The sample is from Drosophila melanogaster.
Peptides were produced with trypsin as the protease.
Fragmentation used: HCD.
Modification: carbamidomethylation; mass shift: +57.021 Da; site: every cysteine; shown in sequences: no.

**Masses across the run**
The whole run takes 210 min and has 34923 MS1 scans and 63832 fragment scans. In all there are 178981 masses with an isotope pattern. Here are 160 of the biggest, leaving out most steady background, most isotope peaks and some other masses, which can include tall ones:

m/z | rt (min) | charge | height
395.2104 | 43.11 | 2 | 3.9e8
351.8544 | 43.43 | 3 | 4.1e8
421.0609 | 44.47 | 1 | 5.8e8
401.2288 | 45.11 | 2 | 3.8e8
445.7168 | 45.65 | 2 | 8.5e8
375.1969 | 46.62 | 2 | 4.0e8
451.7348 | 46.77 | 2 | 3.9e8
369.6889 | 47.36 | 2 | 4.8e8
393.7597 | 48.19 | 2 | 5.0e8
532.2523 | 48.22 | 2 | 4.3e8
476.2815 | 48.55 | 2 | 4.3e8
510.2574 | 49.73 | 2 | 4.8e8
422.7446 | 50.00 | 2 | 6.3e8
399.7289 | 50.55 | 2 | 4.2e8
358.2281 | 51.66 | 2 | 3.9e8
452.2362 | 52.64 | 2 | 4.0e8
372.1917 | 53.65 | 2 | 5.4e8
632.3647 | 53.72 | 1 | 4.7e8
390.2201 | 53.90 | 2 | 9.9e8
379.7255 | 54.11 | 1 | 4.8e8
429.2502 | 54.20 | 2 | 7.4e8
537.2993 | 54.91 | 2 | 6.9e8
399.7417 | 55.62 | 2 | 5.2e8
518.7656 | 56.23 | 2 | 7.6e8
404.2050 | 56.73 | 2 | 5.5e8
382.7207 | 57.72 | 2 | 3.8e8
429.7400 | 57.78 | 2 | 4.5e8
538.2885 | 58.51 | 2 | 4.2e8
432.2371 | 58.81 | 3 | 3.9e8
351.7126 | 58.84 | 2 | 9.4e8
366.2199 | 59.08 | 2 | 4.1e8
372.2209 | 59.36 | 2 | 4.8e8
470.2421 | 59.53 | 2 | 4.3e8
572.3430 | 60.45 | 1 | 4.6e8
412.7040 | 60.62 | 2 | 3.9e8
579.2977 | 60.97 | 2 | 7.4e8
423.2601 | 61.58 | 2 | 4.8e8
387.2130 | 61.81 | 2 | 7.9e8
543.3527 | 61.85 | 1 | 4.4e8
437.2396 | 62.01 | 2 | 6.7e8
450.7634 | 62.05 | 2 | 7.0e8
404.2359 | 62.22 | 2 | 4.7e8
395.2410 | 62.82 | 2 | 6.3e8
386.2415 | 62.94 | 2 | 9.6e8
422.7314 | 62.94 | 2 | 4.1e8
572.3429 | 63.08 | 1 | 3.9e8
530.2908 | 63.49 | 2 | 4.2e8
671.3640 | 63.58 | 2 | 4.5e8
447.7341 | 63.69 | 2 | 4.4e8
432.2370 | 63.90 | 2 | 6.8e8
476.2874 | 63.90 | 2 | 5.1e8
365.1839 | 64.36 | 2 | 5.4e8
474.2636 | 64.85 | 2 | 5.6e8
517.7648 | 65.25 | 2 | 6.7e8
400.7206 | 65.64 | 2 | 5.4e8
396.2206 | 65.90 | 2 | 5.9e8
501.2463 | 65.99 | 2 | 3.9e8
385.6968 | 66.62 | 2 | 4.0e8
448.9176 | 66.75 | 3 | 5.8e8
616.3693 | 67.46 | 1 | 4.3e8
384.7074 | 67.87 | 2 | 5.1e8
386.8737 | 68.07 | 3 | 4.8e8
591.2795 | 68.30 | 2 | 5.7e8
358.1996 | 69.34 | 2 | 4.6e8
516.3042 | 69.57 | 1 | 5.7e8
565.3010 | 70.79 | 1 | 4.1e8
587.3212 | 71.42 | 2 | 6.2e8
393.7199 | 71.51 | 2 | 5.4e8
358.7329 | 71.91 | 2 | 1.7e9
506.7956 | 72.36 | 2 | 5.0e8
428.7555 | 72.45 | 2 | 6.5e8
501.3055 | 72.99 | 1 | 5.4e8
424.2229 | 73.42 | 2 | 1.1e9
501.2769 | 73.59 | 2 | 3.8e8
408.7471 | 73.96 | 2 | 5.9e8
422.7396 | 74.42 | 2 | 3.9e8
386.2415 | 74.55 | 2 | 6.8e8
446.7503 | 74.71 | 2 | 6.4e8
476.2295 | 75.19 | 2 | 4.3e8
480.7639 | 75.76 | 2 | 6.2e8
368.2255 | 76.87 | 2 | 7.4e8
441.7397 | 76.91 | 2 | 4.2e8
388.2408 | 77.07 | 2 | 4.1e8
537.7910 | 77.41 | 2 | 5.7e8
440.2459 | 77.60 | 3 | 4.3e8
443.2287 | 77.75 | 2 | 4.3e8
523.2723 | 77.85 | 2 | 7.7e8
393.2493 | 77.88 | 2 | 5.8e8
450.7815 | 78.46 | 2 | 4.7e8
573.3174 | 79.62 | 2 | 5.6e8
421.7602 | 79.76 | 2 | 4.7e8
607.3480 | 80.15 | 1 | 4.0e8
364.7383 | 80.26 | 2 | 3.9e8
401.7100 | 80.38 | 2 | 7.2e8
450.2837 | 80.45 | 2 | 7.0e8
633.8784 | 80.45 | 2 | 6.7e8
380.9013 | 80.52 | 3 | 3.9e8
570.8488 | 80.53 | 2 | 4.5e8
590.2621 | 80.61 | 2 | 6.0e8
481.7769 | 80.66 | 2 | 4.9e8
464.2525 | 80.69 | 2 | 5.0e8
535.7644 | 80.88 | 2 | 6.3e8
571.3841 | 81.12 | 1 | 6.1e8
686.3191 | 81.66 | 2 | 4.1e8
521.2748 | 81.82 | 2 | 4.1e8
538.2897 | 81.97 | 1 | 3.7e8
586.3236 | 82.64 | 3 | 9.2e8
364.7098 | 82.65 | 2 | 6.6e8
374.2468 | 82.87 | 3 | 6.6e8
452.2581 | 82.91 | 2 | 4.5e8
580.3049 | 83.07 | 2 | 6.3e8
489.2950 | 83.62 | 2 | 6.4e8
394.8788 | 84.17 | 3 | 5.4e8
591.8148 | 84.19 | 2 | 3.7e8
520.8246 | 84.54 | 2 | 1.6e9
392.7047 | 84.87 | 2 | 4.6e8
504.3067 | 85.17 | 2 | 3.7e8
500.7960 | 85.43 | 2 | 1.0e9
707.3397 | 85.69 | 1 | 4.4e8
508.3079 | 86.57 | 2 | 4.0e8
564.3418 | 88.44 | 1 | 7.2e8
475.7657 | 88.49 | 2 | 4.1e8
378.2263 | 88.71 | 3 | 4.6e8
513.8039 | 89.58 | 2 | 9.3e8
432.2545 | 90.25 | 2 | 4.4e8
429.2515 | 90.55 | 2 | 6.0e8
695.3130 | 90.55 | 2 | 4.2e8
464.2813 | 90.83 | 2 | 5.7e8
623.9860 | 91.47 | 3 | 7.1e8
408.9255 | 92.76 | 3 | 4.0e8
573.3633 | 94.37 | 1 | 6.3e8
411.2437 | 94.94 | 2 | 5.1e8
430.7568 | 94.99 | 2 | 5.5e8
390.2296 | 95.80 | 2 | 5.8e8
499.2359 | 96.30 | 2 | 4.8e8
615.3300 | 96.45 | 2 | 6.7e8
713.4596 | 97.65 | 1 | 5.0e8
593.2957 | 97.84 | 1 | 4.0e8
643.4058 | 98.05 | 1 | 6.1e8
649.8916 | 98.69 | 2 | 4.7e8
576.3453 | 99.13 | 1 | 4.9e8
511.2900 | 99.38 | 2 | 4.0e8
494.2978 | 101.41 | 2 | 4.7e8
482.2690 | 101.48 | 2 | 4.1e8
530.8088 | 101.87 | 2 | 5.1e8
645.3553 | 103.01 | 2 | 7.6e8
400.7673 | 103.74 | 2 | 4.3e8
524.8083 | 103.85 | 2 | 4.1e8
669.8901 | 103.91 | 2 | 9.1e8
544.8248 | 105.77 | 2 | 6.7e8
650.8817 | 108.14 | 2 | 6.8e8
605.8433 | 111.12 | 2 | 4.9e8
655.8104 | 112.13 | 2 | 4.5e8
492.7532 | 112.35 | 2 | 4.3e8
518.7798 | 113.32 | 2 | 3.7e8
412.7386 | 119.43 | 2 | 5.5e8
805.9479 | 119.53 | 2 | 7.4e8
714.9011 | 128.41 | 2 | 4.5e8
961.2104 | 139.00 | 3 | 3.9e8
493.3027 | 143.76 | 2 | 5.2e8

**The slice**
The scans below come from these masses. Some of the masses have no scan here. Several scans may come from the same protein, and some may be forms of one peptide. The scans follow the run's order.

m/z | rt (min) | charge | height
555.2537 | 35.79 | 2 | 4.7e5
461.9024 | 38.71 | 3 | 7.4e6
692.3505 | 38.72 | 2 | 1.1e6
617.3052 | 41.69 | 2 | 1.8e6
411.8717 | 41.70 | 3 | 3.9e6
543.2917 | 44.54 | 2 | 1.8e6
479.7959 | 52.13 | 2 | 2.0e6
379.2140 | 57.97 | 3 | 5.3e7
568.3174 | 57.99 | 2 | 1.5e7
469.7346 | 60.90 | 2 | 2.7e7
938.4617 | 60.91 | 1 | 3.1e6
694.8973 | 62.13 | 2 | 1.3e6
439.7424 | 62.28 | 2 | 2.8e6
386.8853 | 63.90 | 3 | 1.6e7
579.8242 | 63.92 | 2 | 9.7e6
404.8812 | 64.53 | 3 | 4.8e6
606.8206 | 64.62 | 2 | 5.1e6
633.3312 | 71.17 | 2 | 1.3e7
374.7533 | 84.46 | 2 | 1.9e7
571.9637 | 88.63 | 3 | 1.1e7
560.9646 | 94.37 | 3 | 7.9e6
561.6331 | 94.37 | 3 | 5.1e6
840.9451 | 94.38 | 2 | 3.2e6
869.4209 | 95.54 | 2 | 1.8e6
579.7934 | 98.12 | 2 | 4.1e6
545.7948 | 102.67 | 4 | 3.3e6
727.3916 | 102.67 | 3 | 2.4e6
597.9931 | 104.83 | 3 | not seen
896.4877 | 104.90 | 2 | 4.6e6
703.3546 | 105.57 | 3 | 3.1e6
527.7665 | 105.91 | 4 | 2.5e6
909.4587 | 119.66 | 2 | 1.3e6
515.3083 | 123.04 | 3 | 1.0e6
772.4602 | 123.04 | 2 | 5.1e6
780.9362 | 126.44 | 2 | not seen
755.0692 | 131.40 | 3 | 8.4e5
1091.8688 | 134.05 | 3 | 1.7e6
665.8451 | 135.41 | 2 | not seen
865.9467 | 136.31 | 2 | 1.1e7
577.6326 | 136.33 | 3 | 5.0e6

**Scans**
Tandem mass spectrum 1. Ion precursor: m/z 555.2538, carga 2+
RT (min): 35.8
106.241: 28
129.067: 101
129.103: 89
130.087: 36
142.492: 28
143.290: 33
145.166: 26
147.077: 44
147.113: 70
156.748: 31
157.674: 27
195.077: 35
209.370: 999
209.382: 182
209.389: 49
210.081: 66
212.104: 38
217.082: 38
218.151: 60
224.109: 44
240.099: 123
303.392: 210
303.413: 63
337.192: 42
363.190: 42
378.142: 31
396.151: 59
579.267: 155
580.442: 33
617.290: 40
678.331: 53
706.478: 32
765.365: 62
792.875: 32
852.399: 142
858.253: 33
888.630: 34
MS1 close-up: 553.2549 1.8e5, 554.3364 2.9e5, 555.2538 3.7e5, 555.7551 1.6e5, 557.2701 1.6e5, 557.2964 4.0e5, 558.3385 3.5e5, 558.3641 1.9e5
Sequence: EQSSVSETDK
Chance of being right: 99%
Alternatives: none
Ion assignments: {"y1-18": 129.103, "y1-17": 130.087, "y1": 147.113, "b2-18": 240.099, "y3": 363.190, "y5": 579.267, "y6": 678.331, "y7": 765.365, "y8": 852.399}

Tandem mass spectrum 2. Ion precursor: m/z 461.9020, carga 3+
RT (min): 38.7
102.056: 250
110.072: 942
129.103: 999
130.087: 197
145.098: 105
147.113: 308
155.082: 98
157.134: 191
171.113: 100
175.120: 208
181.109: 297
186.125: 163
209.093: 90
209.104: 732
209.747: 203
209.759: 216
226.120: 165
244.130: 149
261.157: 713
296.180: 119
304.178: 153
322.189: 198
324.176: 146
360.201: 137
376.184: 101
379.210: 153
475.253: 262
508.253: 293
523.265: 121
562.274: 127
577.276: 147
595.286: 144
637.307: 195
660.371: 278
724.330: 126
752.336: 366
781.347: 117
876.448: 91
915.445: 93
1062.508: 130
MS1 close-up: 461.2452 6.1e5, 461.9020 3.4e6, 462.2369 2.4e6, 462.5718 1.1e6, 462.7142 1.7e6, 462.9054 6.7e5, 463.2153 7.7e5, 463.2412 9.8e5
Sequence: HAIGESEGKVDNK
Chance of being right: 99%
Alternatives: none
Ion assignments: {"imm(E)": 102.056, "imm(H)": 110.072, "y1-18": 129.103, "y1-17": 130.087, "y1": 147.113, "int IG": 171.113, "a2": 181.109, "int GK": 186.125, "b2": 209.104, "y2-17": 244.130, "y2": 261.157, "b3-18": 304.178, "b3": 322.189, "y3": 376.184, "b4": 379.210, "y4": 475.253, "b5": 508.253, "b11^2": 562.274, "b6-18": 577.276, "b6": 595.286, "y6": 660.371, "b7": 724.330, "b8": 781.347, "y8": 876.448, "y10": 1062.508}

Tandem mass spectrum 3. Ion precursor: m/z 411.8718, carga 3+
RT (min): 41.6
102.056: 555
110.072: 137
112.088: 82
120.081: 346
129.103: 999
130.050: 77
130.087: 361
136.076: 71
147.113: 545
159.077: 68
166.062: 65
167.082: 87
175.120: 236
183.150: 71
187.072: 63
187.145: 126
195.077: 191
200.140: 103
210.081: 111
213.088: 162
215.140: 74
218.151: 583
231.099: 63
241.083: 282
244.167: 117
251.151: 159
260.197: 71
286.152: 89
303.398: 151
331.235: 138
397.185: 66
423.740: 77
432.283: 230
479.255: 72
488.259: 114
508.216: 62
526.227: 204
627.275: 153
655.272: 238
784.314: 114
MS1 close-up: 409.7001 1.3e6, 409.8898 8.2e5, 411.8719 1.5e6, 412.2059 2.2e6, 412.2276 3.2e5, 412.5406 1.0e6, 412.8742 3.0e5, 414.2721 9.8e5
Sequence: EEEREETIAK
Chance of being right: 99%
Alternatives: none
Ion assignments: {"a1": 102.056, "imm(R-17)": 112.088, "y1-18": 129.103, "y1-17": 130.087, "y1": 147.113, "int TI-28": 187.145, "y2-18": 200.140, "int TI": 215.140, "y2": 218.151, "a2": 231.099, "b2-18": 241.083, "int ER": 286.152, "y3": 331.235, "y7^2": 423.740, "y4": 432.283, "y8-18^2": 479.255, "y8^2": 488.259, "b4-18": 526.227, "b5-18": 655.272, "b6-18": 784.314}

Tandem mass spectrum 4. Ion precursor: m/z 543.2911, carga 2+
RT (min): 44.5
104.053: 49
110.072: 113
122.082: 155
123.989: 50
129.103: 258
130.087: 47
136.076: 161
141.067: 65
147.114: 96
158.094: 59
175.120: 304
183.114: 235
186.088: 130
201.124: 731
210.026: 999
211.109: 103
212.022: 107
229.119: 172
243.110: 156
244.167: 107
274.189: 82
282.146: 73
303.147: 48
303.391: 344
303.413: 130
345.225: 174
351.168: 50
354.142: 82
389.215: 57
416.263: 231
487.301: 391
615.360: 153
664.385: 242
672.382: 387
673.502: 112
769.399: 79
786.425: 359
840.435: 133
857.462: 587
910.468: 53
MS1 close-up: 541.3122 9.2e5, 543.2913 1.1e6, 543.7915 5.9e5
Sequence: EVANGQAAAVR
Chance of being right: 99%
Alternatives: none
Ion assignments: {"y1-17": 158.094, "y1": 175.120, "int AN": 186.088, "a2": 201.124, "b2-18": 211.109, "b2": 229.119, "int ANG": 243.110, "y2": 274.189, "b3-18": 282.146, "y3": 345.225, "y4": 416.263, "y5": 487.301, "y6": 615.360, "y7": 672.382, "y8-17": 769.399, "y8": 786.425, "y9-17": 840.435, "y9": 857.462}

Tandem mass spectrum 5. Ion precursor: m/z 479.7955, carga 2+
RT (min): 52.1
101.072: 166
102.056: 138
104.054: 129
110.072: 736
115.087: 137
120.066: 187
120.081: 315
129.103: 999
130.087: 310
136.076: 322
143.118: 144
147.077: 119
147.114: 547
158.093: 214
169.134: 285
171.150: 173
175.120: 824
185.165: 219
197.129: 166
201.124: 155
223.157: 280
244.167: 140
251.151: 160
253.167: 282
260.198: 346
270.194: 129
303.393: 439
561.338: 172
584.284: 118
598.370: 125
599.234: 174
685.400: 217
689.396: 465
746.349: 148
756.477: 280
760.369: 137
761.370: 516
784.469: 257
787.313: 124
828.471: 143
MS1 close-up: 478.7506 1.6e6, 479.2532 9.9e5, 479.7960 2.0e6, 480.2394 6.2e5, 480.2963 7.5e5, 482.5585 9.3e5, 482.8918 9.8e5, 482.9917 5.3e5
Sequence: LRQSLSVR
Chance of being right: 99%
Alternatives: none
Ion assignments: {"imm(Q)": 101.072, "y1-17": 158.093, "y1": 175.120, "b2-17": 253.167, "b2": 270.194, "y5": 561.338, "b5": 598.370, "b6": 685.400, "y6": 689.396, "a7": 756.477, "b7": 784.469, "y7-17": 828.471}

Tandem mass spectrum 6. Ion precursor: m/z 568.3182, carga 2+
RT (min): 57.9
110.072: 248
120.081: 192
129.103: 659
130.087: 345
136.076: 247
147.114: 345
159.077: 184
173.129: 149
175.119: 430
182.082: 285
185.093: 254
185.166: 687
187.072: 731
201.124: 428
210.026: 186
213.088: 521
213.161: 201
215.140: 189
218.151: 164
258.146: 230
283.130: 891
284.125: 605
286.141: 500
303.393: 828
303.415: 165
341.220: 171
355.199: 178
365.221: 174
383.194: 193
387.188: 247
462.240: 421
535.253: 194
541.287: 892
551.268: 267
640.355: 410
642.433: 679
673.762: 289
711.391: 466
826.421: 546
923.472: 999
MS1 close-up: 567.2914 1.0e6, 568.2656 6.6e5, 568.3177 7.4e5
Sequence: VLPDAVGAHTR
Chance of being right: 99%
Alternatives: none
Ion assignments: {"imm(H)": 110.072, "y1": 175.119, "a2": 185.166, "b2": 213.161, "int PDA": 284.125, "int DAV": 286.141, "int PDAV": 383.194, "y9^2": 462.240, "y5": 541.287, "y6": 640.355, "y7": 711.391, "y8": 826.421, "y9": 923.472}

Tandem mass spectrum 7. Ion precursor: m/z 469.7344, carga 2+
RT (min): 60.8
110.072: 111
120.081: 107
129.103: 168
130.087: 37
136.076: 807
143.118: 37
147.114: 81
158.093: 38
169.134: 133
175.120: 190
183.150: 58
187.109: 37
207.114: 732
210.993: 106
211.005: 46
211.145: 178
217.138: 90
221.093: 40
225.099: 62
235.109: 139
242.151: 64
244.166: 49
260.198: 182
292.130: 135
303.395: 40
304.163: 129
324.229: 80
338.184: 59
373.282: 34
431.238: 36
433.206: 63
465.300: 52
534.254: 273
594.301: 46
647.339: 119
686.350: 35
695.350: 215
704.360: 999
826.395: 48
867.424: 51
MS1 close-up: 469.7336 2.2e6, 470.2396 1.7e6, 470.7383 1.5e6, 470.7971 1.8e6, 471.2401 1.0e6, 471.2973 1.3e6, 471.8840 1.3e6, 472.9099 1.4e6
Sequence: AYGLTEER
Chance of being right: 99%
Alternatives: none
Ion assignments: {"imm(Y)": 136.076, "y1-17": 158.093, "y1": 175.120, "a2": 207.114, "int YG": 221.093, "b2": 235.109, "b3": 292.130, "y2": 304.163, "y3": 433.206, "y4": 534.254, "y5": 647.339, "y6-18": 686.350, "y6": 704.360, "y7": 867.424}

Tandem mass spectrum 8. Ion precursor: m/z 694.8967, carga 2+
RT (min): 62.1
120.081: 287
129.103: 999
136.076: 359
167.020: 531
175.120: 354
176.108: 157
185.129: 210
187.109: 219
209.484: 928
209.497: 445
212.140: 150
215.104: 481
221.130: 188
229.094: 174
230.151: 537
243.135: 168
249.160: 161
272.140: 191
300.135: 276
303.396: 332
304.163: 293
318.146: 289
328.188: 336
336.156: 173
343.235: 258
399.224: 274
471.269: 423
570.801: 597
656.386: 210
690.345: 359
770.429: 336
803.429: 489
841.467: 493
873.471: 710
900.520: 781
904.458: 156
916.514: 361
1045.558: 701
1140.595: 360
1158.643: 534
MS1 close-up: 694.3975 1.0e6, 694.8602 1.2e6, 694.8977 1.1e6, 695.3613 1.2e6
Sequence: TKIEIIKEEER as its M+1 isotope
Chance of being right: 99%
Alternatives: none
Ion assignments: {"y1": 175.120, "b2-18": 212.140, "b2": 230.151, "y2": 304.163, "b3": 343.235, "y5": 690.345, "y6": 803.429, "y7": 916.514, "y8": 1045.558, "y9": 1158.643}

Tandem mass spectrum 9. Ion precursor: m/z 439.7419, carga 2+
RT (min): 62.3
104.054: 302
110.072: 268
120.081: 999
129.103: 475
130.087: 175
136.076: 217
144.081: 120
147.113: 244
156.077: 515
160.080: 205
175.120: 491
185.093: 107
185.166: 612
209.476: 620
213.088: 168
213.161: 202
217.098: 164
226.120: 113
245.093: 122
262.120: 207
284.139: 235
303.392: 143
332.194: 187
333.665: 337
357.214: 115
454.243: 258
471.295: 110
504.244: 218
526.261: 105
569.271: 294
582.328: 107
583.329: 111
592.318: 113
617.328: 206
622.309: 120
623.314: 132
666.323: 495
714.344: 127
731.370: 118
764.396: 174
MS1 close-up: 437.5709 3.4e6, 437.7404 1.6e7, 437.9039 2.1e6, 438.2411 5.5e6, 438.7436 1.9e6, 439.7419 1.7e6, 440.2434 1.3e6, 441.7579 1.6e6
Against scan 6, this peptide measures about 257.15 Da lighter. The peaks in common include scan 6's b2. Moved by the same mass, divided by the ion's charge: that scan's y5 to 284.139 (y3 here), y7 to 454.243 (y5 here), y8 to 569.271 (y6 here), y9 to 666.323 (y7 here), y9^2 to 333.665 (y7^2 here).
Sequence: VLPDAVGAH
Chance of being right: 99%
Alternatives: none
Ion assignments: {"imm(H)": 110.072, "y1": 156.077, "a2": 185.166, "b2": 213.161, "y3": 284.139, "y7^2": 333.665, "y5": 454.243, "y6": 569.271, "y7": 666.323}

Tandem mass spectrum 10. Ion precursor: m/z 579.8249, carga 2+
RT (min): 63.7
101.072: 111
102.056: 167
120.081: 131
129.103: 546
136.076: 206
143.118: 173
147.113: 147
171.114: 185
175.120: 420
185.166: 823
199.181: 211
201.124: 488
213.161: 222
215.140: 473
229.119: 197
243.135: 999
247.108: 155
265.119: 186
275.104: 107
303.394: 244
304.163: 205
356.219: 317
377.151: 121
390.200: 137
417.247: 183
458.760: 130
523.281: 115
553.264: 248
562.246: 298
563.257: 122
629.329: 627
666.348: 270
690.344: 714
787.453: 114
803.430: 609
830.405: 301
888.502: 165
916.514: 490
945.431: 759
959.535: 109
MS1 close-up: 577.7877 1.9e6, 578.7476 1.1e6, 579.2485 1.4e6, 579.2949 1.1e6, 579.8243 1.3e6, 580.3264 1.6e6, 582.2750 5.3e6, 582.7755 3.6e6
Sequence: IEIIKEEER
Chance of being right: 99%
Alternatives: none
Ion assignments: {"imm(E)": 102.056, "y1": 175.120, "a2": 215.140, "b2": 243.135, "y2": 304.163, "b3": 356.219, "y7^2": 458.760, "y8^2": 523.281, "y4": 562.246, "y5": 690.344, "y6": 803.430, "y7": 916.514}
Probably co-isolated: LVDSNPDIER [z=2] - b2 213.161, y3 417.247, y5 629.329, y7 830.405, y8 945.431

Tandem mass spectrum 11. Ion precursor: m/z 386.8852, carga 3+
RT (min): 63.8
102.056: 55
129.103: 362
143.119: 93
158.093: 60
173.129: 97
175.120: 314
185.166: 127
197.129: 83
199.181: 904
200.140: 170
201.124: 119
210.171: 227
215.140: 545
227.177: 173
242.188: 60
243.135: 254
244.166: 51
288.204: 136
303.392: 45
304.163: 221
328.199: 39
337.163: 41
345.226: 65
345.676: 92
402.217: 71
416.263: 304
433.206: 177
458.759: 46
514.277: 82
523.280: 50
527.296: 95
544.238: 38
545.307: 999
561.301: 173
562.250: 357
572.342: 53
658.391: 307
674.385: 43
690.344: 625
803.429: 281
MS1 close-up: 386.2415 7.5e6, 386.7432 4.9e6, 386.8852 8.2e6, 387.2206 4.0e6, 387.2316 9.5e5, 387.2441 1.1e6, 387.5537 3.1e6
The same neutral mass as scan 10, in a different charge state and at about the same time. Recurring here: scan 10's b2, y1, y2, y4, y5, y6, y7^2 and y8^2.
Sequence: IEIIKEEER
Chance of being right: 99%
Alternatives: none
Ion assignments: {"imm(E)": 102.056, "y1-17": 158.093, "y1": 175.120, "int II-28": 199.181, "a2": 215.140, "int II": 227.177, "int IK": 242.188, "b2": 243.135, "y2": 304.163, "y5-17^2": 337.163, "y5^2": 345.676, "y6^2": 402.217, "y3": 433.206, "y7^2": 458.759, "y8-18^2": 514.277, "y8^2": 523.280, "y4-18": 544.238, "y4": 562.250, "y5": 690.344, "y6": 803.429}

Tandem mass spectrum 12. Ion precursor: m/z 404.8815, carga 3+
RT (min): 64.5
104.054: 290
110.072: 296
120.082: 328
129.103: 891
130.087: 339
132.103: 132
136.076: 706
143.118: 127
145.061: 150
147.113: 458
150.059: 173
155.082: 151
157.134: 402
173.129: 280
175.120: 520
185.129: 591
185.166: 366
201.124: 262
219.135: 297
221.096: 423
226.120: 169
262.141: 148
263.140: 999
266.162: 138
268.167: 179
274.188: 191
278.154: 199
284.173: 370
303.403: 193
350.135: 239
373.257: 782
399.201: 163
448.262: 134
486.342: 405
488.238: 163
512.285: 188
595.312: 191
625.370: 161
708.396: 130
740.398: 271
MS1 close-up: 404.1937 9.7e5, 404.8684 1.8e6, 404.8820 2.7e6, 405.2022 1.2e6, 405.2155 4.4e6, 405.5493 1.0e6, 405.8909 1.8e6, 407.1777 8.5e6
Sequence: LSGSQDLLDHK
Chance of being right: 99%
Alternatives: none
Ion assignments: {"imm(H)": 110.072, "y1-18": 129.103, "y1-17": 130.087, "y1": 147.113, "a2": 173.129, "b2": 201.124, "y2-18": 266.162, "y2": 284.173, "y3": 399.201, "y4": 512.285, "y5": 625.370, "y6": 740.398}

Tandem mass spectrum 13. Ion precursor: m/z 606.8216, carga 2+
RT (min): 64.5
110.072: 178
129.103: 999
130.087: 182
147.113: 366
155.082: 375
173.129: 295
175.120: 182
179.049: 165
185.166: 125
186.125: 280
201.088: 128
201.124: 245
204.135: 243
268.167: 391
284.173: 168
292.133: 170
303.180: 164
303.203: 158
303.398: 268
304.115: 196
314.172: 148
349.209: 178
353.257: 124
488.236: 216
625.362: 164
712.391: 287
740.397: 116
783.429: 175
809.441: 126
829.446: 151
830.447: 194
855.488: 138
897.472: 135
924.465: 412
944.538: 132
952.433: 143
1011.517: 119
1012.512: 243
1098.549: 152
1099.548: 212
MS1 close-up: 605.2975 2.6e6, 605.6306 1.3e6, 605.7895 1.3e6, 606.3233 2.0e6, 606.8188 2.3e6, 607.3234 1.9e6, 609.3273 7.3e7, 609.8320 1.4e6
Same neutral mass as scan 12, in a different charge state and at about the same time. Shared peaks include that scan's b2, y1, y2 and y6.
Sequence: LSGSQDLLDHK
Chance of being right: 90%
Alternatives: none
Ion assignments: {"imm(H)": 110.072, "y1-18": 129.103, "y1-17": 130.087, "y1": 147.113, "a2": 173.129, "b2": 201.124, "y2": 284.173, "y6": 740.397, "y9": 1012.512, "y10": 1099.548}
Probably co-isolated: LSNNASYLTTK [z=2] - y3 349.209, y5 625.362, y6 712.391, y7 783.429, y8 897.472, y9 1011.517, y10 1098.549

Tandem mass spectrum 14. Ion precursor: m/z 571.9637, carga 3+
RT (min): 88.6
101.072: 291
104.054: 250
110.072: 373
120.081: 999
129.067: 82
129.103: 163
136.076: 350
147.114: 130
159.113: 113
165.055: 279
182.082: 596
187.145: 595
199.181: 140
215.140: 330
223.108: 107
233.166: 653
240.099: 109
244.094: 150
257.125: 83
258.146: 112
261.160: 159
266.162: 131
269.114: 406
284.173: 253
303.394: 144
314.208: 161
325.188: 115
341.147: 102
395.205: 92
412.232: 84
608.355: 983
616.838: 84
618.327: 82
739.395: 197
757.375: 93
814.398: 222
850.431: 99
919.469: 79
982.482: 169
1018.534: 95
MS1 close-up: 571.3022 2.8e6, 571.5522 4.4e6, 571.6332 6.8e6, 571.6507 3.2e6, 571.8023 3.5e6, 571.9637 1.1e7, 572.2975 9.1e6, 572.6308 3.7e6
Sequence: FLQQTLDQMPVQHK as its M+1 isotope
Chance of being right: 55%
Alternatives: FLQQ(+0.98)TLDQMPVQHK [20%]; FLQ(+0.98)QTLDQMPVQHK [10%]
Ion assignments for the leading candidate: {"imm(Q)": 101.072, "imm(M)": 104.054, "imm(H)": 110.072, "imm(F)": 120.081, "y1-18": 129.103, "y1": 147.114, "int TL-28": 187.145, "int TL": 215.140, "a2": 233.166, "int DQ": 244.094, "int QQ": 257.125, "b2": 261.160, "y2-18": 266.162, "y2": 284.173, "int PVQ": 325.188, "y3-17": 395.205, "y3": 412.232, "y5": 608.355, "b5": 618.327, "y6": 739.395, "y7-17": 850.431, "y8": 982.482}

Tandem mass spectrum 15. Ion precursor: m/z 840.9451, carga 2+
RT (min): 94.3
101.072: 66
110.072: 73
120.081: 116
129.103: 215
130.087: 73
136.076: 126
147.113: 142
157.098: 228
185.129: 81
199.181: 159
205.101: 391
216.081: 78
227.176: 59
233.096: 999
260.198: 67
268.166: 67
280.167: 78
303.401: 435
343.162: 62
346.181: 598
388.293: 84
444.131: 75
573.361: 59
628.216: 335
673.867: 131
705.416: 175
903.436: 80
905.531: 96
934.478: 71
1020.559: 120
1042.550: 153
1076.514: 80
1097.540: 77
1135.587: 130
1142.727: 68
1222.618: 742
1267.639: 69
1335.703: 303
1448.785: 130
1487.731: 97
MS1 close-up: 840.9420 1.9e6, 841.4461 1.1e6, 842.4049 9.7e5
Sequence: TMLISDDSITTDKLK
Chance of being right: 99%
Alternatives: none
Ion assignments: {"y1-18": 129.103, "y1-17": 130.087, "y1": 147.113, "int LI-28": 199.181, "a2": 205.101, "int LI": 227.176, "b2": 233.096, "y2": 260.198, "b3": 346.181, "y3": 388.293, "y6": 705.416, "y8": 905.531, "y9": 1020.559, "y10": 1135.587, "y11": 1222.618, "y12": 1335.703, "y13": 1448.785}

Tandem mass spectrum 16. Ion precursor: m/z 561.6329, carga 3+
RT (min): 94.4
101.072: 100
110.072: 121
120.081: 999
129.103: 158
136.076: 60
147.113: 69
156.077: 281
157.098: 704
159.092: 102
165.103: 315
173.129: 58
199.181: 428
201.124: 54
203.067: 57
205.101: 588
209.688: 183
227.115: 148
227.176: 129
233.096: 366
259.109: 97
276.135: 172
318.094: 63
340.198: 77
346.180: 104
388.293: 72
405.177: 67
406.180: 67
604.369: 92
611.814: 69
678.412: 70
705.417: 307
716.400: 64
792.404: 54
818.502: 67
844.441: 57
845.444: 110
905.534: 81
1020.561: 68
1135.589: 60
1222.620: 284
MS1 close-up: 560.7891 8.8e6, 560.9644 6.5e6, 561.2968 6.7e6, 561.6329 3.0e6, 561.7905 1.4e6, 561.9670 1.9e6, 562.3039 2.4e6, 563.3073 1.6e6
Sequence: TMLISDDSITTDKLK as its M+2 isotope
Chance of being right: 99%
Alternatives: none
Ion assignments: {"y1-18": 129.103, "y1": 147.113, "a2": 205.101, "b2": 233.096, "int SDD": 318.094, "b3": 346.180, "y3": 388.293, "y5": 604.369, "y11^2": 611.814, "y6": 705.417, "y7": 818.502, "y8": 905.534, "y9": 1020.561, "y10": 1135.589, "y11": 1222.620}

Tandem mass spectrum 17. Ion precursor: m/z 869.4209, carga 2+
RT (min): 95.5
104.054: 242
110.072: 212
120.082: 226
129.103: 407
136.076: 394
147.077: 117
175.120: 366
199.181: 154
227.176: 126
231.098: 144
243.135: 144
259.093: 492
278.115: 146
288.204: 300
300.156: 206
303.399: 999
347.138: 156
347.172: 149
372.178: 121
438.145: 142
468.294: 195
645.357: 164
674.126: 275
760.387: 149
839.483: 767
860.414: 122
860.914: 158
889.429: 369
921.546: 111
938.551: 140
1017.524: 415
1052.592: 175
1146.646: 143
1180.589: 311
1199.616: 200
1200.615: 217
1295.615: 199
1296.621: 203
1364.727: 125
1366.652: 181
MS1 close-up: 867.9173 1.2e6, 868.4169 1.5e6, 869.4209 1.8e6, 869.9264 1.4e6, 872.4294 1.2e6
Sequence: EELADYKEDVEELR
Chance of being right: 90%
Alternatives: none
Ion assignments: {"imm(Y)": 136.076, "y1": 175.120, "a2": 231.098, "b2": 259.093, "y2": 288.204, "int LAD": 300.156, "b3": 372.178, "y5": 645.357, "y6": 760.387, "prec-18^2": 860.414, "prec-18^2+i": 860.914, "y7": 889.429, "y8": 1017.524, "y9": 1180.589, "y10": 1295.615, "y10+i": 1296.621, "y11": 1366.652}

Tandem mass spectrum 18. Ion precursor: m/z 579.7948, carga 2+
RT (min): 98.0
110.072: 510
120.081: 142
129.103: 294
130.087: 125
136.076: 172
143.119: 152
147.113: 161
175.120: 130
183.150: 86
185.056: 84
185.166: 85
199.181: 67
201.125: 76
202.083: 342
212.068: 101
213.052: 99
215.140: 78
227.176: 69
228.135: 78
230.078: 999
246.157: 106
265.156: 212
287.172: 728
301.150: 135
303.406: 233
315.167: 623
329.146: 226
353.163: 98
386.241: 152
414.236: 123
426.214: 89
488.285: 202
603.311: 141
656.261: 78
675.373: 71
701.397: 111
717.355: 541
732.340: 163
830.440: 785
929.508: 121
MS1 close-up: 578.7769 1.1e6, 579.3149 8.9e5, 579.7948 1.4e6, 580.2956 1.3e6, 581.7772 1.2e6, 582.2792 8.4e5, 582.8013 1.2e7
Sequence: DNVLNDLEAR
Chance of being right: 99%
Alternatives: none
Ion assignments: {"y1": 175.120, "a2": 202.083, "b2-18": 212.068, "b2-17": 213.052, "int LN": 228.135, "b2": 230.078, "y2": 246.157, "a3": 301.150, "b3": 329.146, "y4": 488.285, "y5": 603.311, "y6": 717.355, "y7": 830.440, "y8": 929.508}

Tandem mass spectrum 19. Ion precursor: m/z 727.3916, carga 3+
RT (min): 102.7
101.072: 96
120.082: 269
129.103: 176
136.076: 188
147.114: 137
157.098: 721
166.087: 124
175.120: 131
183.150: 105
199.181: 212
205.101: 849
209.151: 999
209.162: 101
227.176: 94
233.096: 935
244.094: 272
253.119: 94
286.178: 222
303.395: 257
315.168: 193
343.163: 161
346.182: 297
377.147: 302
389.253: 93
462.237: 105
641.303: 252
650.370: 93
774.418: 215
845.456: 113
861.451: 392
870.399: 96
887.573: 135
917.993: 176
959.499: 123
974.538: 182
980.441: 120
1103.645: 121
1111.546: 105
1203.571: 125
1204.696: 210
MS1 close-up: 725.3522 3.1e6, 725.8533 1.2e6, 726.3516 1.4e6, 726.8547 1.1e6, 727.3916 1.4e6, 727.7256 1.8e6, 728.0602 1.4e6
Compared with scan 15, the neutral mass is about 499.28 Da heavier. Recurring here: that scan's b2 and b3. Moved by the same mass: that scan's y3 to 887.573 (y7 here), y6 to 1204.696 (y10 here).
Sequence: TMLISDDSITTDKLKETIR
Chance of being right: 90%
Alternatives: none
Ion assignments: {"y1": 175.120, "a2": 205.101, "b2": 233.096, "b3": 346.182, "y3": 389.253, "y15^2": 861.451, "y7": 887.573, "y16^2": 917.993, "y17^2": 974.538, "y9": 1103.645, "y10": 1204.696}

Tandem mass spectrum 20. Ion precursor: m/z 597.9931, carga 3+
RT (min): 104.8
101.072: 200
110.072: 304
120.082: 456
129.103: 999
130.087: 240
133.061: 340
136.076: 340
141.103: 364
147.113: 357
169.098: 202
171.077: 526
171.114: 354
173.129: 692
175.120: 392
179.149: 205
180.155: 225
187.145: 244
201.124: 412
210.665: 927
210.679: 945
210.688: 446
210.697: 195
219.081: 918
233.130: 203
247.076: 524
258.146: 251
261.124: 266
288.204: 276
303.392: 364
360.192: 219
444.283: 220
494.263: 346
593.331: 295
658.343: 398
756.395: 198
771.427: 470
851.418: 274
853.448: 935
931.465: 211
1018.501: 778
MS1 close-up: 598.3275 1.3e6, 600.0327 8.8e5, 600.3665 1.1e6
Sequence: SAIKEEIPAPYVFAEK
Chance of being right: 90%
Alternatives: none
Ion assignments: {"imm(F)": 120.082, "y1-18": 129.103, "y1-17": 130.087, "imm(Y)": 136.076, "y1": 147.113, "y2-18": 258.146, "int PYV": 360.192, "y4": 494.263, "y5": 593.331, "b6": 658.343, "y6": 756.395, "b7": 771.427, "y7": 853.448}

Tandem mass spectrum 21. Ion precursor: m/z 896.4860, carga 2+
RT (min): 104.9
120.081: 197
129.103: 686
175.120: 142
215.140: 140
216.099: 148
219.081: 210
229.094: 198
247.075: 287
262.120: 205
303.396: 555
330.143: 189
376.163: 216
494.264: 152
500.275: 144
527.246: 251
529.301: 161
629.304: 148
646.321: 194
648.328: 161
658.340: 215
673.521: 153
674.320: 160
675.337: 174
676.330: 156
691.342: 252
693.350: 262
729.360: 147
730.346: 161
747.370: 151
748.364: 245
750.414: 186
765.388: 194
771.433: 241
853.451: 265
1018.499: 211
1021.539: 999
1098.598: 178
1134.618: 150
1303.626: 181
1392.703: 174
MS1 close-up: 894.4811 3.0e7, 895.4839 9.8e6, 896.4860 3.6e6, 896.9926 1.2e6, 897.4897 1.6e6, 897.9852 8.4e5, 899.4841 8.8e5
The same neutral mass as scan 20, in a different charge state and at about the same time. The peaks in common include scan 20's b6, b7, y4 and y7.
Sequence: SAIKEEIPAPYVFAEK
Chance of being right: 90%
Alternatives: none
Ion assignments: {"imm(F)": 120.081, "y1-18": 129.103, "y4": 494.264, "int IKEE": 500.275, "b5": 529.301, "b6": 658.340, "b7": 771.433, "y7": 853.451, "y9": 1021.539, "y10": 1134.618, "y12": 1392.703}

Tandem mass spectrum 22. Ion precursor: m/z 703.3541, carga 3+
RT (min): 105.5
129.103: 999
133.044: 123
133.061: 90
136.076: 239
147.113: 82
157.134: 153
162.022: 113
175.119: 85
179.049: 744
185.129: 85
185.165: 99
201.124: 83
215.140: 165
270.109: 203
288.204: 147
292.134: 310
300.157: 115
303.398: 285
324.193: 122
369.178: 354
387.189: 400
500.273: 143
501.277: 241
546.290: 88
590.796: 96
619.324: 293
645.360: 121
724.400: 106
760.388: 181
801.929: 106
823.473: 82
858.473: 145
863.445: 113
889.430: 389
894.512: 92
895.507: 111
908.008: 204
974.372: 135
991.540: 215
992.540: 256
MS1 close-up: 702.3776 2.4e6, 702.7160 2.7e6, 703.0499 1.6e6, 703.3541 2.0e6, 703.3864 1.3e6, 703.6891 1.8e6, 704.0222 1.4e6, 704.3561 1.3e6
Against scan 17, the neutral mass is about 370.21 Da heavier. Recurring here: that scan's y1, y2, y5, y6 and y7.
Sequence: ELKEELADYKEDVEELR
Chance of being right: 99%
Alternatives: none
Ion assignments: {"imm(Y)": 136.076, "y1": 175.119, "a2": 215.140, "y2": 288.204, "int LAD": 300.157, "int KEE-18": 369.178, "int KEE": 387.189, "b4": 500.273, "y4": 546.290, "y9^2": 590.796, "y5": 645.360, "y6": 760.388, "y7": 889.430}

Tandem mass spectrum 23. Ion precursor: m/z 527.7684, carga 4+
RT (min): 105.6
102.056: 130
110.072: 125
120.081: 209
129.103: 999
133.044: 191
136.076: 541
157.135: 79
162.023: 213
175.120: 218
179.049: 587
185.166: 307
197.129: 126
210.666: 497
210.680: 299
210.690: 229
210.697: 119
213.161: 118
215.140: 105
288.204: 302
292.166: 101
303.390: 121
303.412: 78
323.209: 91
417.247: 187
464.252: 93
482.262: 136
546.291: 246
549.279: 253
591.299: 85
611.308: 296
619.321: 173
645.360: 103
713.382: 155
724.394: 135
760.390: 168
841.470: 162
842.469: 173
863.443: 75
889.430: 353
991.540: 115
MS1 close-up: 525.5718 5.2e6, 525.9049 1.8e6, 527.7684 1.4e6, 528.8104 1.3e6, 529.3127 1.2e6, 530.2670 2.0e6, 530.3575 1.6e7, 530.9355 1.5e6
The same neutral mass as scan 22, in a different charge state and at about the same time. Recurring here: that scan's y1, y2, y4, y5, y6 and y7.
Sequence: ELKEELADYKEDVEELR
Chance of being right: 90%
Alternatives: none
Ion assignments: {"a1": 102.056, "imm(Y)": 136.076, "y1": 175.120, "a2": 215.140, "y2": 288.204, "y3": 417.247, "b4-18": 482.262, "y4": 546.291, "b5-18": 611.308, "y5": 645.360, "b6-18": 724.394, "y6": 760.390, "y7": 889.430}

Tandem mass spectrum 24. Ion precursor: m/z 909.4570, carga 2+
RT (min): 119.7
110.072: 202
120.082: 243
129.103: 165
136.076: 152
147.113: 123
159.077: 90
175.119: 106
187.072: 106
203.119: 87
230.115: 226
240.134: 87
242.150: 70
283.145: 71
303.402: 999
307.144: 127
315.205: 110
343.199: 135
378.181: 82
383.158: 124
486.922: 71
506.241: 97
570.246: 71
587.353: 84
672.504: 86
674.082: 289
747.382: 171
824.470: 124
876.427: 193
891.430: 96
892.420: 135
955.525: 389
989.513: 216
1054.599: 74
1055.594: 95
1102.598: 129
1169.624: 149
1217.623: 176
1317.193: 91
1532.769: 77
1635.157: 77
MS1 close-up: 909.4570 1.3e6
Sequence: EGVDSLDLLELQQACK
Chance of being right: 99%
Alternatives: none
Ion assignments: {"y1-18": 129.103, "y1": 147.113, "a2": 159.077, "b2": 187.072, "y2": 307.144, "y3": 378.181, "b4-18": 383.158, "y4": 506.241, "y6": 747.382, "y7": 876.427, "y8": 989.513, "y9": 1102.598, "y10": 1217.623, "y13": 1532.769}

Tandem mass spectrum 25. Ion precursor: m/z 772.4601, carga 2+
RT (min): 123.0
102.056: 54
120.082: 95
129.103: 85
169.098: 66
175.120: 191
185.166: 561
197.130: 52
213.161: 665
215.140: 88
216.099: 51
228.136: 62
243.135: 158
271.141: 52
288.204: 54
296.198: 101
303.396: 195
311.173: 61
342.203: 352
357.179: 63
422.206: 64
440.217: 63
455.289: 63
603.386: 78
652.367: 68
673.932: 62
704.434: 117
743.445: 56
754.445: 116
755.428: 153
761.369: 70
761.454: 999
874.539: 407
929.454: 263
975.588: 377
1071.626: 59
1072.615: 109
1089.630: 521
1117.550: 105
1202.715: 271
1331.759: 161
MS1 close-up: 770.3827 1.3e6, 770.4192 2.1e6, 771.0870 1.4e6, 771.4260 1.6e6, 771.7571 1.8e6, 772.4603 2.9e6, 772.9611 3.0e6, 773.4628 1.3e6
Sequence: VLELNTIGTTTLLR
Chance of being right: 99%
Alternatives: none
Ion assignments: {"imm(E)": 102.056, "y1": 175.120, "a2": 185.166, "int TI-18": 197.130, "b2": 213.161, "int TI": 215.140, "int NT": 216.099, "int LN": 228.136, "int LE": 243.135, "y2": 288.204, "b3": 342.203, "int ELN": 357.179, "b4": 455.289, "y5": 603.386, "b6-18": 652.367, "y6": 704.434, "y7-18": 743.445, "y7": 761.454, "y8": 874.539, "y9": 975.588, "y10-18": 1071.626, "y10": 1089.630, "y11": 1202.715, "y12": 1331.759}

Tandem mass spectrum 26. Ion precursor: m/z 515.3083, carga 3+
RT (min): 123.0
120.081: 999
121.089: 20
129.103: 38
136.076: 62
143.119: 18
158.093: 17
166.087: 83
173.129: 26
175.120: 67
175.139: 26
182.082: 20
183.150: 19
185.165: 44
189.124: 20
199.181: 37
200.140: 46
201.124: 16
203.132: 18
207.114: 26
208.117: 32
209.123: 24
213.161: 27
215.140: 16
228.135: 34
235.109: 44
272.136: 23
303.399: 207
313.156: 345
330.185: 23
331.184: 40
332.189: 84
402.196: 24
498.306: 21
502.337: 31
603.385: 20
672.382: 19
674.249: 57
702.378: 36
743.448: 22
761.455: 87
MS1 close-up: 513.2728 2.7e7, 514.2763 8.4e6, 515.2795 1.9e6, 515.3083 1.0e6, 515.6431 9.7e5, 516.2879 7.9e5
The same neutral mass as scan 25, in a different charge state and at about the same time. The peaks in common include scan 25's b2, y1, y5 and y7.
Sequence: VLELNTIGTTTLLR
Chance of being right: 90%
Alternatives: none
Ion assignments: {"y1-17": 158.093, "y1": 175.120, "a2": 185.165, "b2": 213.161, "y4": 502.337, "y5": 603.385, "y7-18": 743.448, "y7": 761.455}

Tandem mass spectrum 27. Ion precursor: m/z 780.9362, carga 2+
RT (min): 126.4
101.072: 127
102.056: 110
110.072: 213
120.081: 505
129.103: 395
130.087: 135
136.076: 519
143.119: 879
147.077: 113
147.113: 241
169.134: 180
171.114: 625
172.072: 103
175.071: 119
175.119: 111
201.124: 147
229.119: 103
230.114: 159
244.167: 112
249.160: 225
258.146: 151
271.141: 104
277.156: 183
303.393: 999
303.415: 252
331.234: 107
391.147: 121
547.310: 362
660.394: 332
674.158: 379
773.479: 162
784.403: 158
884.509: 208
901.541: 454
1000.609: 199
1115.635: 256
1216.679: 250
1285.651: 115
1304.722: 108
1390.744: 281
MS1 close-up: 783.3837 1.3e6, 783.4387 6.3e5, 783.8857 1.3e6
Sequence: GISSTDVQLLSEALK
Chance of being right: 90%
Alternatives: none
Ion assignments: {"imm(Q)": 101.072, "imm(E)": 102.056, "y1-18": 129.103, "y1-17": 130.087, "a2": 143.119, "int SS-28": 147.077, "y1": 147.113, "b2": 171.114, "int SS": 175.071, "int IS": 201.124, "b3": 258.146, "y3": 331.234, "int SSTD": 391.147, "y5": 547.310, "y6": 660.394, "y7": 773.479, "y8-17": 884.509, "y8": 901.541, "y9": 1000.609, "y10": 1115.635, "y11": 1216.679, "y13": 1390.744}

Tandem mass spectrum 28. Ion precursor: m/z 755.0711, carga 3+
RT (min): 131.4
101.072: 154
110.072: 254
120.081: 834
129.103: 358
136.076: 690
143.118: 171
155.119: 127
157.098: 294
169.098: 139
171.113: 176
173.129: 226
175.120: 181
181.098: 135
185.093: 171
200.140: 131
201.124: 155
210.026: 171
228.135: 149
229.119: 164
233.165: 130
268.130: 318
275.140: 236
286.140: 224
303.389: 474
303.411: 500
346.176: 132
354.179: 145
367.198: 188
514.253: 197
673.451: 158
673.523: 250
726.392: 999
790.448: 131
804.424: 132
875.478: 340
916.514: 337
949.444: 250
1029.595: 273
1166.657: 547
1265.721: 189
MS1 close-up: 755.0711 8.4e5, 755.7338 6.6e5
Sequence: SPTVEPQQMVHIDELVATIR
Chance of being right: 90%
Alternatives: none
Ion assignments: {"imm(Q)": 101.072, "imm(H)": 110.072, "a2": 157.098, "y1": 175.120, "b2": 185.093, "b3-18": 268.130, "b3": 286.140, "int PQQ": 354.179, "b4-18": 367.198, "b5": 514.253, "y15^2": 875.478, "y8": 916.514, "y9": 1029.595, "y10": 1166.657, "y11": 1265.721}

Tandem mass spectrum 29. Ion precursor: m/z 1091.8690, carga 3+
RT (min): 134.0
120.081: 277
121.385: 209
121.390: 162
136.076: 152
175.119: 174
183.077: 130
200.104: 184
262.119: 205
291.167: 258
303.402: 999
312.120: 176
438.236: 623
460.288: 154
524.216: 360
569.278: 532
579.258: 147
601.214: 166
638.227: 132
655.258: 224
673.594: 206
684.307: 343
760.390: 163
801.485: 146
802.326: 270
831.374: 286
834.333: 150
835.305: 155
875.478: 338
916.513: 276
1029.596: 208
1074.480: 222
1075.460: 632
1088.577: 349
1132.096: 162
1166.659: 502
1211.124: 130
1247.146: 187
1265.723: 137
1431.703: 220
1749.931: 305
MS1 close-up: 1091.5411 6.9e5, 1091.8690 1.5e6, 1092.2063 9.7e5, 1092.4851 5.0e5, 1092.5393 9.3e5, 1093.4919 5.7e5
Sequence: QAESSDYAASSPTVEPQQMVHIDELVATIR as its M+1 isotope
Chance of being right: 90%
Alternatives: none
Ion assignments: {"imm(Y)": 136.076, "y1": 175.119, "b2-17": 183.077, "b2": 200.104, "b3-17": 312.120, "y4": 460.288, "b6-17": 601.214, "y7": 801.485, "b8-18": 834.333, "b8-17": 835.305, "y15^2": 875.478, "y8": 916.513, "y9": 1029.596, "y19^2": 1088.577, "y20^2": 1132.096, "y10": 1166.659, "y22^2": 1211.124, "y11": 1265.723, "y15": 1749.931}

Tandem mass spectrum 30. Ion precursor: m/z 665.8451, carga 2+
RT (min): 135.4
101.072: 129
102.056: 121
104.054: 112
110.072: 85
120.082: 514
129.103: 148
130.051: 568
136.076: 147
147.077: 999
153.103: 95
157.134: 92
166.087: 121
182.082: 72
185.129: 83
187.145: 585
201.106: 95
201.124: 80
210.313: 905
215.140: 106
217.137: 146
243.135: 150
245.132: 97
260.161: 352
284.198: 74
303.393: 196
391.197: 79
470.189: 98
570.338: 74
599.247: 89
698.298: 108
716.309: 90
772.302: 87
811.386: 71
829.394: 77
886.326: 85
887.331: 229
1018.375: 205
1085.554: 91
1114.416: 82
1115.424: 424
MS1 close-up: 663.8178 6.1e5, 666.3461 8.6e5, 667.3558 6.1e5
Sequence: EGVDSLDLLELQ
Chance of being right: 85%
Alternatives: something else [15%]
Ion assignments: {"imm(Q)": 101.072, "a1": 102.056, "y1-17": 130.051, "y1": 147.077, "y2-17": 243.135, "y2": 260.161, "b5-18": 470.189, "b7-18": 698.298, "b7": 716.309, "b8-18": 811.386, "b8": 829.394}

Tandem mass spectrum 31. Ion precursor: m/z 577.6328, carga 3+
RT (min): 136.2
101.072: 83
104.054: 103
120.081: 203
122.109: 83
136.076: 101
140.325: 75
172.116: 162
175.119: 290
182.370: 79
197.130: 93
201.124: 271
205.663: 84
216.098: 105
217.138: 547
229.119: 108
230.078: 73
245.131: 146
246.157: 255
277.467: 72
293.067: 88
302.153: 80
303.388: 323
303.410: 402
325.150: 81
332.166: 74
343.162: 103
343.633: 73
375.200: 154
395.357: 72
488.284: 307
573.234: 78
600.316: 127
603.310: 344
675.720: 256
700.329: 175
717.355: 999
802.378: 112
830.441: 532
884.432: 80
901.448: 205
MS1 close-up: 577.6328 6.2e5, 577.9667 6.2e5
Against scan 18, this peptide measures about 572.30 Da heavier. Recurring here: that scan's y1, y2, y4, y5, y6 and y7. Shifted by that mass: scan 18's b2 to 802.378 (b7 here), b3 to 901.448 (b8 here).
Sequence: MISQLDNVLNDLEAR
Chance of being right: 99%
Alternatives: none
Ion assignments: {"imm(Q)": 101.072, "imm(M)": 104.054, "y1": 175.119, "int IS": 201.124, "int SQ": 216.098, "a2": 217.138, "int LD": 229.119, "int DN": 230.078, "b2": 245.131, "y2": 246.157, "b3": 332.166, "int LDN": 343.162, "y3": 375.200, "y4": 488.284, "y5": 603.310, "y6-17": 700.329, "y6": 717.355, "b7": 802.378, "y7": 830.441, "b8": 901.448}

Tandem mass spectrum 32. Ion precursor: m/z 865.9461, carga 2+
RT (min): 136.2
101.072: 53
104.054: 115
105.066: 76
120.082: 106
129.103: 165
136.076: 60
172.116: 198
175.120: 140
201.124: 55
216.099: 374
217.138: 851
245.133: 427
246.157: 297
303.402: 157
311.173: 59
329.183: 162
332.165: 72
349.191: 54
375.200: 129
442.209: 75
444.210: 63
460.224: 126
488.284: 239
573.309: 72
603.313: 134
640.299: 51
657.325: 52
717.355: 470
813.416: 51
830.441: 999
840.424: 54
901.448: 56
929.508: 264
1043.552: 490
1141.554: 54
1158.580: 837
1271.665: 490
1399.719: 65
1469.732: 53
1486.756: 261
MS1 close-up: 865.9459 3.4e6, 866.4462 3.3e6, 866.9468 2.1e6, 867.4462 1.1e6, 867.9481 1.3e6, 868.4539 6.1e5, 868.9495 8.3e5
Same neutral mass as scan 31, in a different charge state and at about the same time. Shared peaks include scan 31's b8, y1, y2, y3, y4, y5, y6 and y7.
Sequence: MISQLDNVLNDLEAR
Chance of being right: 99%
Alternatives: none
Ion assignments: {"imm(Q)": 101.072, "imm(M)": 104.054, "y1": 175.120, "int IS": 201.124, "int SQ": 216.099, "a2": 217.138, "b2": 245.133, "y2": 246.157, "int ISQ-18": 311.173, "int ISQ": 329.183, "b3": 332.165, "y3": 375.200, "b4-18": 442.209, "int SQLD": 444.210, "b4": 460.224, "y4": 488.284, "b5": 573.309, "y5": 603.313, "y6": 717.355, "y7-17": 813.416, "y7": 830.441, "b8": 901.448, "y8": 929.508, "y9": 1043.552, "y10-17": 1141.554, "y10": 1158.580, "y11": 1271.665, "y12": 1399.719, "y13-17": 1469.732, "y13": 1486.756}

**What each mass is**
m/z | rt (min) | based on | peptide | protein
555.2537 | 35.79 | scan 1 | EQSSVSETDK | Letm1
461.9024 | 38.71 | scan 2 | HAIGESEGKVDNK | Letm1
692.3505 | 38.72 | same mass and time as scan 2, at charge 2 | HAIGESEGKVDNK | Letm1
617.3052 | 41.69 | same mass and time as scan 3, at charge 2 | EEEREETIAK | Letm1
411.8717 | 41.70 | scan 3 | EEEREETIAK | Letm1
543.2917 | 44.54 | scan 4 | EVANGQAAAVR | Letm1
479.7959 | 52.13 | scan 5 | LRQSLSVR | Letm1
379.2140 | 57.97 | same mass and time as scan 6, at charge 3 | VLPDAVGAHTR | Letm1
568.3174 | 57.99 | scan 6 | VLPDAVGAHTR | Letm1
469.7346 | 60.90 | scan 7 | AYGLTEER | Letm1
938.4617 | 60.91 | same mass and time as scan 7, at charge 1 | AYGLTEER | Letm1
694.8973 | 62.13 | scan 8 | TKIEIIKEEER as its M+1 isotope | Letm1
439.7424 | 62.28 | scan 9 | VLPDAVGAH | Letm1
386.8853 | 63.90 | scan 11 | IEIIKEEER | Letm1
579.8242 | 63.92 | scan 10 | IEIIKEEER | Letm1
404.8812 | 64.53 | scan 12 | LSGSQDLLDHK | Letm1
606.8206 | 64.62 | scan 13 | LSGSQDLLDHK | Letm1
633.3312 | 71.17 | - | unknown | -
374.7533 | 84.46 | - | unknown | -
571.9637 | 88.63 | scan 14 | FLQQTLDQMPVQHK as its M+1 isotope (uncertain) | Letm1
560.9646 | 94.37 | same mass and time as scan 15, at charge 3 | TMLISDDSITTDKLK | Letm1
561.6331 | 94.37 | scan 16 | TMLISDDSITTDKLK as its M+2 isotope | Letm1
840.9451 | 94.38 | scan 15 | TMLISDDSITTDKLK | Letm1
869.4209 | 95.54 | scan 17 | EELADYKEDVEELR | Letm1
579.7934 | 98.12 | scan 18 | DNVLNDLEAR | Letm1
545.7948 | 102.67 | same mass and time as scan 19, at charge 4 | TMLISDDSITTDKLKETIR | Letm1
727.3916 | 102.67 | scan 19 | TMLISDDSITTDKLKETIR | Letm1
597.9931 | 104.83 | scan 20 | SAIKEEIPAPYVFAEK | Letm1
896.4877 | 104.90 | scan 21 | SAIKEEIPAPYVFAEK | Letm1
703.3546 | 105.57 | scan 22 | ELKEELADYKEDVEELR | Letm1
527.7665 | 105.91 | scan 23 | ELKEELADYKEDVEELR | Letm1
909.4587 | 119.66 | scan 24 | EGVDSLDLLELQQACK | Letm1
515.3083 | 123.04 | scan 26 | VLELNTIGTTTLLR | Letm1
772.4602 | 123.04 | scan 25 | VLELNTIGTTTLLR | Letm1
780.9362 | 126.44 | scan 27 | GISSTDVQLLSEALK | Letm1
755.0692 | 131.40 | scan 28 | SPTVEPQQMVHIDELVATIR | Letm1
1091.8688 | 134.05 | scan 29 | QAESSDYAASSPTVEPQQMVHIDELVATIR as its M+1 isotope | Letm1
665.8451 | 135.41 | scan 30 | EGVDSLDLLELQ | Letm1
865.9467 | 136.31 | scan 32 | MISQLDNVLNDLEAR | Letm1
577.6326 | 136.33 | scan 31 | MISQLDNVLNDLEAR | Letm1

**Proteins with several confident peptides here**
- Scans 1, 2, 3, 4, 5, 6, 7, 8, 9, 10, 11, 12, 13, 14, 15, 16, 17, 18, 19, 20, 21, 22, 23, 24, 25, 26, 27, 28, 29, 30, 31 and 32: 25 peptides of Mitochondrial proton/calcium exchanger protein (Letm1, P91927). These scans cover residues 123-133, 278-285, 291-304, 360-373, 393-408, 414-421, 448-501, 508-517, 519-570, 587-603, 629-643 and 649-678 of its 1013 residues.